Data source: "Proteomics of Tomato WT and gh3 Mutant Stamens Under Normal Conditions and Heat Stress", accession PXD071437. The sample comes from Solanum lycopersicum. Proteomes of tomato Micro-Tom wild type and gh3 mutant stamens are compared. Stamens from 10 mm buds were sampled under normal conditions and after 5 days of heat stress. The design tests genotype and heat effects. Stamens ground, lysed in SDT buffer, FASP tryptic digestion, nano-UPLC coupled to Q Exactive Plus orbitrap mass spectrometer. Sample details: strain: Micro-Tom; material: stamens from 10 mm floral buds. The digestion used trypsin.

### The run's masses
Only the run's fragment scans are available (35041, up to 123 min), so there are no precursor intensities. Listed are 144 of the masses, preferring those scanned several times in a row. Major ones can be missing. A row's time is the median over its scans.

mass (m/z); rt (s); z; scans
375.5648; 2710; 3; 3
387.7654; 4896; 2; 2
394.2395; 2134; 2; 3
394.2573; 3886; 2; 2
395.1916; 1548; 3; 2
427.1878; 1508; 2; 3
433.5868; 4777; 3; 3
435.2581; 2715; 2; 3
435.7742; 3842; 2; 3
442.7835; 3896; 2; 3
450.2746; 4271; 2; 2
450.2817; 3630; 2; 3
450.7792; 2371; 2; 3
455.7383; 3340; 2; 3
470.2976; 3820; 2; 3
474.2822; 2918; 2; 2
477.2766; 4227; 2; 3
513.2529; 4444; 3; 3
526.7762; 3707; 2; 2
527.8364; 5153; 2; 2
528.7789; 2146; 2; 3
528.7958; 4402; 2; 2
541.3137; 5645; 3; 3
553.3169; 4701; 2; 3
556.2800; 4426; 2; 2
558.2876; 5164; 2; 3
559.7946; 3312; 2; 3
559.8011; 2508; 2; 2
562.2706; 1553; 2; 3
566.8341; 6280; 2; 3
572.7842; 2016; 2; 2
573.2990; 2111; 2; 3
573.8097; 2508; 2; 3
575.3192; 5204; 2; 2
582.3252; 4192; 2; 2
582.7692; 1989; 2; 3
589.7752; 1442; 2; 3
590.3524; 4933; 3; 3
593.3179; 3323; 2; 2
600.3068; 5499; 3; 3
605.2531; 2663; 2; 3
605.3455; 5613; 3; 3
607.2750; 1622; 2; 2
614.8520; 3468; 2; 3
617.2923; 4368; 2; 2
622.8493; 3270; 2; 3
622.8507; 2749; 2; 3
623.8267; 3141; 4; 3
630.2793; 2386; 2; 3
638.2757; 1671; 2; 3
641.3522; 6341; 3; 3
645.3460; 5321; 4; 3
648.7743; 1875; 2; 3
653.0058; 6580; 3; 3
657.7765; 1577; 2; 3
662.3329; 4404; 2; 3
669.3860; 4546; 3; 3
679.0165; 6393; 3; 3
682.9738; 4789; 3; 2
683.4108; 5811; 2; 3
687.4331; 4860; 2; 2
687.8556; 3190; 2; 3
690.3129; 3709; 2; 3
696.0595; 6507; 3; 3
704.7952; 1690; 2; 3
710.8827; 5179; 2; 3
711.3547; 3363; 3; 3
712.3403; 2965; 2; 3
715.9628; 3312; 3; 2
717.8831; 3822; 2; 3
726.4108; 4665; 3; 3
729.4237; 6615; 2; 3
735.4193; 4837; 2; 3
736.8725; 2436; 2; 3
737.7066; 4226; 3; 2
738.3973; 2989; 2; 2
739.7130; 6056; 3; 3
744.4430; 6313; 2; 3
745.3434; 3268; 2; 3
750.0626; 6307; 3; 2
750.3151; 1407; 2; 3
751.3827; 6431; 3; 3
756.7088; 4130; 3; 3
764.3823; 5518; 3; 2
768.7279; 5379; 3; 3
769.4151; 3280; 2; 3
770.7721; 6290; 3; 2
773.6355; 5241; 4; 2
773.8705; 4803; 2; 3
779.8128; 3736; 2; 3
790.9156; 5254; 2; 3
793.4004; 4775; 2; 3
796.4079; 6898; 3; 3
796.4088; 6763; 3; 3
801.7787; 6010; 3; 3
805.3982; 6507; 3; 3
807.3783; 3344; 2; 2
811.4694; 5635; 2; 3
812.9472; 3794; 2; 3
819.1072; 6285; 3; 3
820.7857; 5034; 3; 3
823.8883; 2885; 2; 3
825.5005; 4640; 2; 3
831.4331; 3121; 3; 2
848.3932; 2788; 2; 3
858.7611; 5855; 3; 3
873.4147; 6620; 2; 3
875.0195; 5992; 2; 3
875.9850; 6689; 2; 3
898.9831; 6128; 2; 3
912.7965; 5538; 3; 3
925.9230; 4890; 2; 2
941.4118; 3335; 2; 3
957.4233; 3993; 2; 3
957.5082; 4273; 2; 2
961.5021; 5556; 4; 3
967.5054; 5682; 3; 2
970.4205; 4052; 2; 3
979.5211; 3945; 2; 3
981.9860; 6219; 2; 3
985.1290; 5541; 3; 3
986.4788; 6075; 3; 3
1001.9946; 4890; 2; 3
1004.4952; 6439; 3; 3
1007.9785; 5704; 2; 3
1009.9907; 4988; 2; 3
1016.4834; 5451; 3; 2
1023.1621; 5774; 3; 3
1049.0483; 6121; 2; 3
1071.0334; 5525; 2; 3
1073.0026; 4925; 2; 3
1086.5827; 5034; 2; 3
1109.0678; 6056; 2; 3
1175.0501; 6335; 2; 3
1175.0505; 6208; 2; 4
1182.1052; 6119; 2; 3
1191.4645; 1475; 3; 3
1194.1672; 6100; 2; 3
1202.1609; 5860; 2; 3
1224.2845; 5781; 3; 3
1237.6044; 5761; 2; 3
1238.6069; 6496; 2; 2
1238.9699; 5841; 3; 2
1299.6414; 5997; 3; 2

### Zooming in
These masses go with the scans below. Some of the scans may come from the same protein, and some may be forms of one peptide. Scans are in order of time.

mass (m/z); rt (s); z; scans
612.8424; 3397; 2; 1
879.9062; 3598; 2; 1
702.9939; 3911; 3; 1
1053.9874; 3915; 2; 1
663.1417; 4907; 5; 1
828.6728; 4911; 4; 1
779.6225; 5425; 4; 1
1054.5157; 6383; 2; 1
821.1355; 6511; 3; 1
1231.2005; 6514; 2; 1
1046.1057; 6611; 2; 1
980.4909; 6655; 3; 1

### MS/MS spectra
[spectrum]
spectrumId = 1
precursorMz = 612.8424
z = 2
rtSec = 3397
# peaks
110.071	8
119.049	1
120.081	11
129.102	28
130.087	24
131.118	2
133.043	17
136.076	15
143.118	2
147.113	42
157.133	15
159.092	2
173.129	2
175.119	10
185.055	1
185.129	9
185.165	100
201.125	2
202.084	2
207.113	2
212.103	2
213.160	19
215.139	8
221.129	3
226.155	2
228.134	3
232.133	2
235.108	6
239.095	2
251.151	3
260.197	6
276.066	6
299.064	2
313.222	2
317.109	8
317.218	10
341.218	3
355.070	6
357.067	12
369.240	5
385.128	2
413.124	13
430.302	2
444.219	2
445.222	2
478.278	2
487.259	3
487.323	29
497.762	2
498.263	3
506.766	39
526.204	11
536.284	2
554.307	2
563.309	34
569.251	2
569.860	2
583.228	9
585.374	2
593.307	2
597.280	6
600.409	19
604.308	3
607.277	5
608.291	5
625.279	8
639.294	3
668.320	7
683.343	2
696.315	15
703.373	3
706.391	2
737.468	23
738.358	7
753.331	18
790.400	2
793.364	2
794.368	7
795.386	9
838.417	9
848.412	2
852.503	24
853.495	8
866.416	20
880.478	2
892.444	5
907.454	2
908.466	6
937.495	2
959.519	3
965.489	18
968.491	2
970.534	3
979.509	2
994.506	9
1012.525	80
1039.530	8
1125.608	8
Assignment: VIC[Carbamidomethyl]DHLGLGIK
Assignment confidence: secure
From: a variant or close relative of Uncharacterized protein (A0A3Q7GMW1)
Identified fragments: 110.071 (imm H); 129.102 (y1-H2O); 130.087 (y1-NH3); 133.043 (imm C(cam)); 147.113 (y1); 185.165 (a2); 213.160 (b2); 228.134 (internal-GLG); 251.151 (internal-HL); 260.197 (y2); 276.066 (internal-C[Carbamidomethyl]D); 317.218 (y3); 341.218 (internal-LGLG); 369.240 (y7++); 413.124 (internal-C[Carbamidomethyl]DH); 430.302 (y4); 487.323 (y5); 497.762 (y9-H2O++); 506.766 (y9++); 526.204 (internal-IC[Carbamidomethyl]DH); 554.307 (y10-H2O++); 563.309 (y10++); 597.280 (a5); 600.409 (y6); 625.279 (b5); 737.468 (y7); 738.358 (b6); 795.386 (b7); 852.503 (y8); 908.466 (b8); 937.495 (a9); 965.489 (b9); 994.506 (y9-H2O); 1012.525 (y9); 1125.608 (y10)

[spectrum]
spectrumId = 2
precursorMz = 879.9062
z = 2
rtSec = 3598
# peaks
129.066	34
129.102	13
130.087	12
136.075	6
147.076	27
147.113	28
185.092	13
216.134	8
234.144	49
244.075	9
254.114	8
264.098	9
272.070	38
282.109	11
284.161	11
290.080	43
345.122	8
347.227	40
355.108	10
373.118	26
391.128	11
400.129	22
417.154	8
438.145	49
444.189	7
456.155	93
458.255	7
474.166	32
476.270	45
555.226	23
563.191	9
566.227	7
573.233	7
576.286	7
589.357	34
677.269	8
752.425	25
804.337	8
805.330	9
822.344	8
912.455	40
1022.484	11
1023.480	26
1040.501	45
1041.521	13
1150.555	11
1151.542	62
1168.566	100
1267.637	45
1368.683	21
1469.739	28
Assignment: EC[Carbamidomethyl]TTVQQC[Carbamidomethyl]YLELSK
Assignment confidence: secure
From: a variant or close relative of Uncharacterized protein (A0A3Q7GMW1)
Identified fragments: 129.102 (y1-H2O); 130.087 (y1-NH3); 136.075 (imm Y); 147.113 (y1); 216.134 (y2-H2O); 234.144 (y2); 272.070 (b2-H2O); 290.080 (b2); 347.227 (y3); 373.118 (b3-H2O); 391.128 (b3); 417.154 (internal-QQC[Carbamidomethyl]); 458.255 (y4-H2O); 474.166 (b4-H2O); 476.270 (y4); 566.227 (internal-C[Carbamidomethyl]YLE); 573.233 (b5-H2O); 589.357 (y5); 752.425 (y6); 912.455 (y7); 1022.484 (y8-H2O); 1023.480 (y8-NH3); 1040.501 (y8); 1150.555 (y9-H2O); 1151.542 (y9-NH3); 1168.566 (y9); 1267.637 (y10); 1368.683 (y11); 1469.739 (y12)

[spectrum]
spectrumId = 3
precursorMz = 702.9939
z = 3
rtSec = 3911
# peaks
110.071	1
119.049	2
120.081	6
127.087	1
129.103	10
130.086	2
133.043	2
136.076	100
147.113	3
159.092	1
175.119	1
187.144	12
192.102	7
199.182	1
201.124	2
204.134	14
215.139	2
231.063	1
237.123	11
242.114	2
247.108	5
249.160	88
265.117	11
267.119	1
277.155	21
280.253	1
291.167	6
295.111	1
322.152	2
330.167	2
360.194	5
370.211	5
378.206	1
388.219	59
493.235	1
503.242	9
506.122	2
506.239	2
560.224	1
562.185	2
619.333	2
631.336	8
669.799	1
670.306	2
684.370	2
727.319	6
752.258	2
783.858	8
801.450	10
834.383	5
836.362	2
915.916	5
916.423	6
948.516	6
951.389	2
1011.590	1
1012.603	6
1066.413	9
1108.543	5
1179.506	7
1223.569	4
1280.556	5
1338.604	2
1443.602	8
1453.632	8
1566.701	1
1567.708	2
Assignment: YIYTIDDDC[Carbamidomethyl]FVAKDPSGK
Assignment confidence: secure
From: Uncharacterized protein (A0A3Q7GMW1)
Identified fragments: 120.081 (imm F); 129.103 (y1-H2O); 130.086 (y1-NH3); 133.043 (imm C(cam)); 136.076 (imm Y); 147.113 (y1); 187.144 (internal-TI-CO); 204.134 (y2); 215.139 (internal-TI); 231.063 (internal-DD); 237.123 (internal-YT-CO); 242.114 (internal-PSG); 247.108 (internal-YT-H2O); 249.160 (a2); 265.117 (internal-YT); 277.155 (b2); 291.167 (y3); 330.167 (internal-TID); 360.194 (internal-IYT-H2O); 370.211 (y4-H2O); 378.206 (internal-IYT); 388.219 (y4); 503.242 (y5); 506.122 (internal-DDDC[Carbamidomethyl]); 631.336 (y6); 669.799 (y12++); 670.306 (y12++ iso1); 684.370 (y7-H2O); 727.319 (y13++); 783.858 (y14++); 801.450 (y8); 834.383 (y15++); 915.916 (y16++); 916.423 (y16++ iso1); 948.516 (y9); 1108.543 (y10); 1223.569 (y11); 1338.604 (y12); 1453.632 (y13); 1566.701 (y14); 1567.708 (y14 iso1)

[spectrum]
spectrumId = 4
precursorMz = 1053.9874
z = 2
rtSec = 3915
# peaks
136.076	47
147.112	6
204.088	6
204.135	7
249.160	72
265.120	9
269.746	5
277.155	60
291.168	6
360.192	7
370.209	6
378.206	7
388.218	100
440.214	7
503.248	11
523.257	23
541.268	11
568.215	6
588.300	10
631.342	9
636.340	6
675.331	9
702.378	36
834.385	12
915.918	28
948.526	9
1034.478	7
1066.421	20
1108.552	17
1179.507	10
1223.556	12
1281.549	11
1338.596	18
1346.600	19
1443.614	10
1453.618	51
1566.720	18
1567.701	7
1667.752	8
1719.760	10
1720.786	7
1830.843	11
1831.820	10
The same neutral mass as scan 3, at another charge and at about the same time. Recurring here: scan 3's y9, y10, y11, y12, y13, y14, y15++ and y16++.
Assignment: YIYTIDDDC[Carbamidomethyl]FVAKDPSGK
Assignment confidence: secure
From: Uncharacterized protein (A0A3Q7GMW1)
Identified fragments: 136.076 (imm Y); 147.112 (y1); 204.135 (y2); 249.160 (a2); 265.120 (internal-YT); 277.155 (b2); 291.168 (y3); 360.192 (internal-IYT-H2O); 370.209 (y4-H2O); 378.206 (internal-IYT); 388.218 (y4); 440.214 (b3); 503.248 (y5); 523.257 (b4-H2O); 541.268 (b4); 631.342 (y6); 636.340 (b5-H2O); 702.378 (y7); 834.385 (y15++); 915.918 (y16++); 948.526 (y9); 1108.552 (y10); 1223.556 (y11); 1338.596 (y12); 1453.618 (y13); 1566.720 (y14); 1667.752 (y15); 1719.760 (b14); 1830.843 (y16)

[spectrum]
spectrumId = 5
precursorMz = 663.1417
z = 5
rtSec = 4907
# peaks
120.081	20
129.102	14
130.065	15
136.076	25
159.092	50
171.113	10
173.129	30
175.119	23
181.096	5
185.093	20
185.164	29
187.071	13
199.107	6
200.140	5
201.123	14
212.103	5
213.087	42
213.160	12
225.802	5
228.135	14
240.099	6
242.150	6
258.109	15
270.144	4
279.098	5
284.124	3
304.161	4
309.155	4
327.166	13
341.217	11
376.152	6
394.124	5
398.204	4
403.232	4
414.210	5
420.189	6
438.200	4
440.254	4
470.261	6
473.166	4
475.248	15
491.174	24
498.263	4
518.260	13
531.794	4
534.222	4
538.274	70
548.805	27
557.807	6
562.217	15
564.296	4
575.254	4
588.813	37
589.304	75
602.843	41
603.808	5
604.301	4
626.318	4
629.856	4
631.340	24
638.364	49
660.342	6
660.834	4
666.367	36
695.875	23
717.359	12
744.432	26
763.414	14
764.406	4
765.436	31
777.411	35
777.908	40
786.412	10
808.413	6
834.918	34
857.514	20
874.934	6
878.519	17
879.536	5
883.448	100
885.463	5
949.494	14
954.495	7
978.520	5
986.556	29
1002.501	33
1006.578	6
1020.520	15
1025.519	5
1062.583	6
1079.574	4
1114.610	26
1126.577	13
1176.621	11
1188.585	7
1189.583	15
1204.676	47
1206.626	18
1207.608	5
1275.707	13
Assignment: EGAPTAVSHGLWLNIPDYDAPTQLVKPHER
Assignment confidence: secure
From: a variant or close relative of Uncharacterized protein (A0A3Q7GMW1)
Identified fragments: 136.076 (imm Y); 159.092 (imm W); 171.113 (internal-AV); 175.119 (y1); 181.096 (internal-PT-H2O); 185.093 (internal-PD-CO); 185.164 (internal-LV-CO); 187.071 (b2); 199.107 (internal-PT); 200.140 (internal-LN-CO); 213.087 (internal-PD); 213.160 (internal-LV); 228.135 (internal-LN); 240.099 (b3-H2O); 242.150 (internal-QL); 258.109 (b3); 270.144 (internal-APT); 279.098 (internal-DY); 284.124 (internal-DAP); 304.161 (y2); 309.155 (internal-PTQ-H2O); 327.166 (internal-PTQ); 341.217 (internal-LNI); 376.152 (internal-PDY); 394.124 (internal-DYD); 398.204 (internal-APTQ); 414.210 (internal-WLN); 438.200 (b5-H2O); 440.254 (internal-PTQL); 491.174 (internal-PDYD); 538.274 (y4); 562.217 (internal-PDYDA); 589.304 (y15+++); 602.843 (y10++); 603.808 (b12++); 626.318 (b7); 629.856 (y11-NH3++); 638.364 (y11++); 660.342 (b13++); 666.367 (y5); 695.875 (y12++); 717.359 (b14++); 765.436 (y6); 777.411 (y13++); 777.908 (y13++ iso1); 834.918 (y14++); 874.934 (y15-NH3++); 878.519 (y7); 883.448 (y15++); 1002.501 (b11-H2O); 1006.578 (y8); 1020.520 (b11); 1188.585 (b12-H2O); 1204.676 (y10); 1275.707 (y11)

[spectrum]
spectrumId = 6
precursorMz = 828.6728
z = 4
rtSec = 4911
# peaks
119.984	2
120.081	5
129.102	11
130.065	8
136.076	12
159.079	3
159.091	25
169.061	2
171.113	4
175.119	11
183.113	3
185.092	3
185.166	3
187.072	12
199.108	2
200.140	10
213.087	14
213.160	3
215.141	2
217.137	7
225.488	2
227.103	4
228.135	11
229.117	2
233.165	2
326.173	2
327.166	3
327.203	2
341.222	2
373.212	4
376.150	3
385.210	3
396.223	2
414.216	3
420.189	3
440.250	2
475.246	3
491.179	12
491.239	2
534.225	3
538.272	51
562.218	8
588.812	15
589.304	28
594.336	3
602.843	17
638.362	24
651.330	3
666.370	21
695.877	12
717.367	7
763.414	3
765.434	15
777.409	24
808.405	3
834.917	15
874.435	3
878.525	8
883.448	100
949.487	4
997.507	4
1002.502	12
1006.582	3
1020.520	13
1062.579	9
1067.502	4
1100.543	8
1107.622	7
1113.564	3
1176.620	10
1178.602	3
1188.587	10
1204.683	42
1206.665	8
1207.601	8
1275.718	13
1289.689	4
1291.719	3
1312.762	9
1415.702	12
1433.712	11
Same neutral mass as scan 5, in a different charge state and at about the same time. Shared peaks include scan 5's y10++, y11, y11++, y12++, y13++, y14++, y15++ and y15+++.
Assignment: EGAPTAVSHGLWLNIPDYDAPTQLVKPHER
Assignment confidence: secure
From: a variant or close relative of Uncharacterized protein (A0A3Q7GMW1)
Identified fragments: 136.076 (imm Y); 159.079 (a2); 159.091 (imm W); 169.061 (b2-H2O); 171.113 (internal-AV); 175.119 (y1); 185.092 (internal-PD-CO); 185.166 (internal-LV-CO); 187.072 (b2); 199.108 (internal-PT); 200.140 (internal-LN-CO); 213.087 (internal-PD); 213.160 (internal-LV); 228.135 (internal-LN); 326.173 (internal-IPD); 327.166 (internal-PTQ); 376.150 (internal-PDY); 414.216 (internal-WLN); 440.250 (internal-PTQL); 491.179 (internal-PDYD); 538.272 (y4); 562.218 (internal-PDYDA); 589.304 (y15+++); 594.336 (y10-NH3++); 602.843 (y10++); 638.362 (y11++); 651.330 (b13-H2O++); 666.370 (y5); 695.877 (y12++); 717.367 (b14++); 765.434 (y6); 777.409 (y13++); 834.917 (y14++); 874.435 (y15-H2O++); 878.525 (y7); 883.448 (y15++); 1002.502 (b11-H2O); 1006.582 (y8); 1020.520 (b11); 1107.622 (y9); 1188.587 (b12-H2O); 1204.683 (y10); 1275.718 (y11); 1415.702 (b14-H2O); 1433.712 (b14)

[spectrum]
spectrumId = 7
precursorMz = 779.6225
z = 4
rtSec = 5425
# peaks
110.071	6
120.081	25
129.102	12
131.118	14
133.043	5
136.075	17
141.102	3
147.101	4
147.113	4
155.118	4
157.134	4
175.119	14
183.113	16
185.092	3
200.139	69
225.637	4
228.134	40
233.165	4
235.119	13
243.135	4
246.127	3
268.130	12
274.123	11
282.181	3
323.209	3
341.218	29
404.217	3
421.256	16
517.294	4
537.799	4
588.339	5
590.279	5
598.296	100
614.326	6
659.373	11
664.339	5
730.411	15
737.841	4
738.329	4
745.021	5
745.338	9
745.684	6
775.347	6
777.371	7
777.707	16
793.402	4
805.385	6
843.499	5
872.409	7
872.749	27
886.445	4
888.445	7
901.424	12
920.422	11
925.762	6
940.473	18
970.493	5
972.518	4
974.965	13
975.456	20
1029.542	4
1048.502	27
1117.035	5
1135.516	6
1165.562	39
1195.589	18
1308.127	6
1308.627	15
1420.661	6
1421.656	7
Assignment: NLLC[Carbamidomethyl]PSTPHFFNTLYDPYRDGADFVR
Assignment confidence: secure
From: a variant or close relative of Uncharacterized protein (A0A3Q7GMW1)
Identified fragments: 110.071 (imm H); 120.081 (imm F); 133.043 (imm C(cam)); 136.075 (imm Y); 175.119 (y1); 185.092 (internal-PS); 200.139 (a2); 228.134 (b2); 235.119 (internal-PH); 246.127 (internal-LC[Carbamidomethyl]-CO); 274.123 (internal-LC[Carbamidomethyl]); 323.209 (b3-H2O); 341.218 (b3); 421.256 (y3); 598.296 (b5); 664.339 (y6); 745.021 (y18+++); 777.371 (y19+++); 777.707 (y19+++ iso1); 872.409 (y22+++); 901.424 (y15++); 925.762 (y23+++); 974.965 (y16++); 1048.502 (y17++); 1117.035 (y18++); 1165.562 (y19++); 1195.589 (y10); 1308.127 (y22++); 1308.627 (y22++ iso1); 1421.656 (b24++)
Likely also present: TGQSYNINADTAAGELAAALGAEK, charge 3, m/z 779.38; its peaks: 147.113 (y1); 404.217 (y4); 588.339 (y6); 659.373 (y7); 730.411 (y8); 843.499 (y9)

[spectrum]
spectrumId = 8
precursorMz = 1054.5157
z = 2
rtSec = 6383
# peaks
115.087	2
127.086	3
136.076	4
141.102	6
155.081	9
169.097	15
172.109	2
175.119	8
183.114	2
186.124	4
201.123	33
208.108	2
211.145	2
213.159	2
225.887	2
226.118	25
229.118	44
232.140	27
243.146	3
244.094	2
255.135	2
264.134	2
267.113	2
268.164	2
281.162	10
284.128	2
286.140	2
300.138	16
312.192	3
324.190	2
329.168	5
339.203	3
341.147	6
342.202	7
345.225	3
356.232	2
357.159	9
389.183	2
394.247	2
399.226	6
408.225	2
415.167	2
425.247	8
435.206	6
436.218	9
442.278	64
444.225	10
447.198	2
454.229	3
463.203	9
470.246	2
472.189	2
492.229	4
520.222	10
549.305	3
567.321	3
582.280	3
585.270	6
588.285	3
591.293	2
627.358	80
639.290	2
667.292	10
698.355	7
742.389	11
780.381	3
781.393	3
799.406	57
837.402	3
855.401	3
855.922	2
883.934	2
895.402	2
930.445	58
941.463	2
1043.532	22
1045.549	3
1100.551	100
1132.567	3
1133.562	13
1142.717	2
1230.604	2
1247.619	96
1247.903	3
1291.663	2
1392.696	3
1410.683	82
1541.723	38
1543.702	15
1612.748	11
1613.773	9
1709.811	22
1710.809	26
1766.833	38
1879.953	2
Assignment: DLIGPAMYFGLMGDGQPIGR
Assignment confidence: secure
From: a variant or close relative of Uncharacterized protein (A0A3Q7GMW1)
Identified fragments: 127.086 (internal-GP-CO); 136.076 (imm Y); 141.102 (internal-PA-CO); 155.081 (internal-GP); 169.097 (internal-PA); 175.119 (y1); 201.123 (a2); 211.145 (internal-PI); 226.118 (internal-QP); 229.118 (b2); 232.140 (y2); 268.164 (internal-IGP); 300.138 (internal-PAM); 324.190 (b3-H2O); 339.203 (internal-QPI); 342.202 (b3); 345.225 (y3); 357.159 (internal-GPAM); 399.226 (b4); 425.247 (y4-NH3); 442.278 (y4); 463.203 (internal-PAMY); 549.305 (b6-H2O); 627.358 (y6); 667.292 (internal-PAMYFG); 698.355 (b7); 742.389 (y7); 781.393 (y8-H2O); 799.406 (y8); 930.445 (y9); 1043.532 (y10); 1100.551 (y11); 1230.604 (y12-NH3); 1247.619 (y12); 1410.683 (y13); 1541.723 (y14); 1612.748 (y15); 1709.811 (y16); 1710.809 (y16 iso1); 1766.833 (y17)

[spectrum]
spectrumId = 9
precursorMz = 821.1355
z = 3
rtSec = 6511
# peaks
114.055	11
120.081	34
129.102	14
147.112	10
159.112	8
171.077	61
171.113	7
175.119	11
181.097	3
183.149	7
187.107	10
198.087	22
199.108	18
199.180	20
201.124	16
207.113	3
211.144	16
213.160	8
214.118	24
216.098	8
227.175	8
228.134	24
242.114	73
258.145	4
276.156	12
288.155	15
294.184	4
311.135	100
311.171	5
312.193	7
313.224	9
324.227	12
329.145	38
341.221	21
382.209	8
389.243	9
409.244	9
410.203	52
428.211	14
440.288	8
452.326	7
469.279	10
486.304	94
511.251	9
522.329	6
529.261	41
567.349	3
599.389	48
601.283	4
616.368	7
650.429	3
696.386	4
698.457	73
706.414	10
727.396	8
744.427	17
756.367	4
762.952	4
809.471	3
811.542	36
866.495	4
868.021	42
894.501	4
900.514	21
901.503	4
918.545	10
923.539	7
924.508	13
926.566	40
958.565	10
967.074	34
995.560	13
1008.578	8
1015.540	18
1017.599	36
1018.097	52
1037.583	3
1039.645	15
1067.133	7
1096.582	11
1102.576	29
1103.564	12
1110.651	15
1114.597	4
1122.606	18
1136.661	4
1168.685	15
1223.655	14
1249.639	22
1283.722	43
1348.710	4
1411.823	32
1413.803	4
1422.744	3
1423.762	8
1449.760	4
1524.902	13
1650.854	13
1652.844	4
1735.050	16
Assignment: [Acetyl]-AGASVTPTPLLKDELDIVIPTIR
Assignment confidence: secure
From: Uncharacterized protein (A0A3Q7GMW1)
Identified fragments: 114.055 (b1); 159.112 (internal-SV-CO); 171.077 (b2); 171.113 (internal-TP-CO); 175.119 (y1); 181.097 (internal-TP-H2O); 183.149 (internal-PL-CO); 187.107 (internal-SV); 198.087 (internal-GAS-H2O); 199.108 (internal-TP); 199.180 (internal-LL-CO); 201.124 (internal-VT); 211.144 (internal-PL); 213.160 (internal-IV); 214.118 (a3); 216.098 (internal-GAS); 227.175 (internal-LL); 242.114 (b3); 258.145 (internal-ASV); 288.155 (internal-SVT); 294.184 (internal-TPL-H2O); 311.135 (b4-H2O); 312.193 (internal-TPL); 324.227 (internal-PLL); 329.145 (b4); 341.221 (y6-NH3++); 409.244 (internal-PTPL); 410.203 (b5-H2O); 428.211 (b5); 452.326 (internal-PLLK); 469.279 (y4-NH3); 486.304 (y4); 511.251 (b6-H2O); 522.329 (internal-PTPLL); 529.261 (b6); 567.349 (internal-PLLKD); 599.389 (y5); 698.457 (y6); 706.414 (y12++); 762.952 (y13++); 811.542 (y7); 868.021 (y15++); 918.545 (y16++); 926.566 (y8); 958.565 (y17-NH3++); 967.074 (y17++); 1017.599 (y18++); 1018.097 (y18++ iso1); 1039.645 (y9); 1067.133 (y19++); 1110.651 (y20++); 1168.685 (y10); 1283.722 (y11); 1411.823 (y12); 1422.744 (b14); 1524.902 (y13); 1650.854 (b16); 1735.050 (y15)
Likely also present: AGVLVGTGMGGLTVFSDGVQNLIEK, charge 3, m/z 821.43; its peaks: 147.112 (y1); 228.134 (b3); 276.156 (y2); 440.288 (b5); 616.368 (y5); 744.427 (y6); 900.514 (y8); 1015.540 (y9); 1102.576 (y10); 1114.597 (b13); 1249.639 (y11); 1348.710 (y12); 1449.760 (y13)

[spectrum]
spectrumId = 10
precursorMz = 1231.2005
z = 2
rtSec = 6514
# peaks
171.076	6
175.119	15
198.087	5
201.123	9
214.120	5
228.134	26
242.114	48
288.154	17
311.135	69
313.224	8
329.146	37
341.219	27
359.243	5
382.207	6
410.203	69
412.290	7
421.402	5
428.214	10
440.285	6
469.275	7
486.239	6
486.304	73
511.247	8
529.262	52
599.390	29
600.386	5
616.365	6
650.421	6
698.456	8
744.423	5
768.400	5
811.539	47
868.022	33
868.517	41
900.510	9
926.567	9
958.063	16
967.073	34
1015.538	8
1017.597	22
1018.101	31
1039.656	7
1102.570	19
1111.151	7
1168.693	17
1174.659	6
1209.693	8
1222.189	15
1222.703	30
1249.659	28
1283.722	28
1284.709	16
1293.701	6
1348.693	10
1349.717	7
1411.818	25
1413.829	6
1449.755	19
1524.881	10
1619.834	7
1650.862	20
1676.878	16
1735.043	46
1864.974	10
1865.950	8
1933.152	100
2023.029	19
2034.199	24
The same neutral mass as scan 9, in a different charge state and at about the same time. The peaks in common include scan 9's y9, y10, y11, y12, y15, y15++, y17++ and y18++.
Assignment: [Acetyl]-AGASVTPTPLLKDELDIVIPTIR
Assignment confidence: secure
From: Uncharacterized protein (A0A3Q7GMW1)
Identified fragments: 171.076 (b2); 175.119 (y1); 201.123 (internal-VT); 214.120 (a3); 242.114 (b3); 288.154 (internal-SVT); 311.135 (b4-H2O); 329.146 (b4); 410.203 (b5-H2O); 428.214 (b5); 469.275 (y4-NH3); 486.304 (y4); 511.247 (b6-H2O); 529.262 (b6); 599.390 (y5); 650.421 (internal-PTPLLK); 698.456 (y6); 811.539 (y7); 868.022 (y15++); 868.517 (y15++ iso1); 926.567 (y8); 958.063 (y17-H2O++); 967.073 (y17++); 1017.597 (y18++); 1018.101 (y18++ iso1); 1039.656 (y9); 1168.693 (y10); 1222.189 (precursor-H2O++); 1283.722 (y11); 1293.701 (b13); 1411.818 (y12); 1650.862 (b16); 1735.043 (y15); 1933.152 (y17); 2034.199 (y18)
Likely also present: AGVLVGTGMGGLTVFSDGVQNLIEK, charge 2, m/z 1231.65; its peaks: 228.134 (b3); 341.219 (b4); 440.285 (b5); 616.365 (y5); 744.423 (y6); 900.510 (y8); 1015.538 (y9); 1102.570 (y10); 1449.755 (y13); 1676.878 (y16); 2023.029 (y20)

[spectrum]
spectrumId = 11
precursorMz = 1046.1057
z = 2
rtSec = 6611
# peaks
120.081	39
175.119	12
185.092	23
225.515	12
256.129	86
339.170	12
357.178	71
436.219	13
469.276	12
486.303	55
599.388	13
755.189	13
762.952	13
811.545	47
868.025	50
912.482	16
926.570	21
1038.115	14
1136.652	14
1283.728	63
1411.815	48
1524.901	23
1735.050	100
Assignment: [Acetyl]-AAATPLLKDELDIVIPTIR
Assignment confidence: secure
From: a variant or close relative of Uncharacterized protein (A0A3Q7GMW1)
Identified fragments: 175.119 (y1); 185.092 (b2); 256.129 (b3); 339.170 (b4-H2O); 357.178 (b4); 436.219 (b5-H2O); 469.276 (y4-NH3); 486.303 (y4); 599.388 (y5); 762.952 (y13++); 811.545 (y7); 868.025 (y15++); 926.570 (y8); 1283.728 (y11); 1411.815 (y12); 1524.901 (y13); 1735.050 (y15)

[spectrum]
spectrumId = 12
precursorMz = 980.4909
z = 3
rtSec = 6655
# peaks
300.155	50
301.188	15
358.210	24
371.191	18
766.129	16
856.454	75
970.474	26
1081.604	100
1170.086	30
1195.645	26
Assignment: LADAMVTWIEAWDELNPKPSISNGPGK
Assignment confidence: probable
From: a variant or close relative of Uncharacterized protein (A0A3Q7GMW1)
Identified fragments: 300.155 (b3); 301.188 (y3); 358.210 (y4); 371.191 (b4); 856.454 (y9); 1081.604 (y11); 1170.086 (y21++); 1195.645 (y12)

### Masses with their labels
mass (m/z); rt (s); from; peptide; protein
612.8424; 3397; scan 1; VIC[Carbamidomethyl]DHLGLGIK; a variant or close relative of Uncharacterized protein (A0A3Q7GMW1)
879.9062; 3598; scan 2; EC[Carbamidomethyl]TTVQQC[Carbamidomethyl]YLELSK; a variant or close relative of Uncharacterized protein (A0A3Q7GMW1)
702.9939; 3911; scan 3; YIYTIDDDC[Carbamidomethyl]FVAKDPSGK; Uncharacterized protein (A0A3Q7GMW1)
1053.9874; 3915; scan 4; YIYTIDDDC[Carbamidomethyl]FVAKDPSGK; Uncharacterized protein (A0A3Q7GMW1)
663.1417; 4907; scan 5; EGAPTAVSHGLWLNIPDYDAPTQLVKPHER; a variant or close relative of Uncharacterized protein (A0A3Q7GMW1)
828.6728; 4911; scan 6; EGAPTAVSHGLWLNIPDYDAPTQLVKPHER; a variant or close relative of Uncharacterized protein (A0A3Q7GMW1)
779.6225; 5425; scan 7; NLLC[Carbamidomethyl]PSTPHFFNTLYDPYRDGADFVR; a variant or close relative of Uncharacterized protein (A0A3Q7GMW1)
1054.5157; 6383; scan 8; DLIGPAMYFGLMGDGQPIGR; a variant or close relative of Uncharacterized protein (A0A3Q7GMW1)
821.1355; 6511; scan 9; [Acetyl]-AGASVTPTPLLKDELDIVIPTIR; Uncharacterized protein (A0A3Q7GMW1)
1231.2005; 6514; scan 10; [Acetyl]-AGASVTPTPLLKDELDIVIPTIR; Uncharacterized protein (A0A3Q7GMW1)
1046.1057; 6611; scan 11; [Acetyl]-AAATPLLKDELDIVIPTIR; a variant or close relative of Uncharacterized protein (A0A3Q7GMW1)
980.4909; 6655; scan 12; LADAMVTWIEAWDELNPKPSISNGPGK; a variant or close relative of Uncharacterized protein (A0A3Q7GMW1)

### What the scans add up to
- Scans 1, 2, 3, 4, 5, 6, 7, 8, 9, 10, 11 and 12: 9 peptides of Uncharacterized protein (A0A3Q7GMW1) or of its close relatives.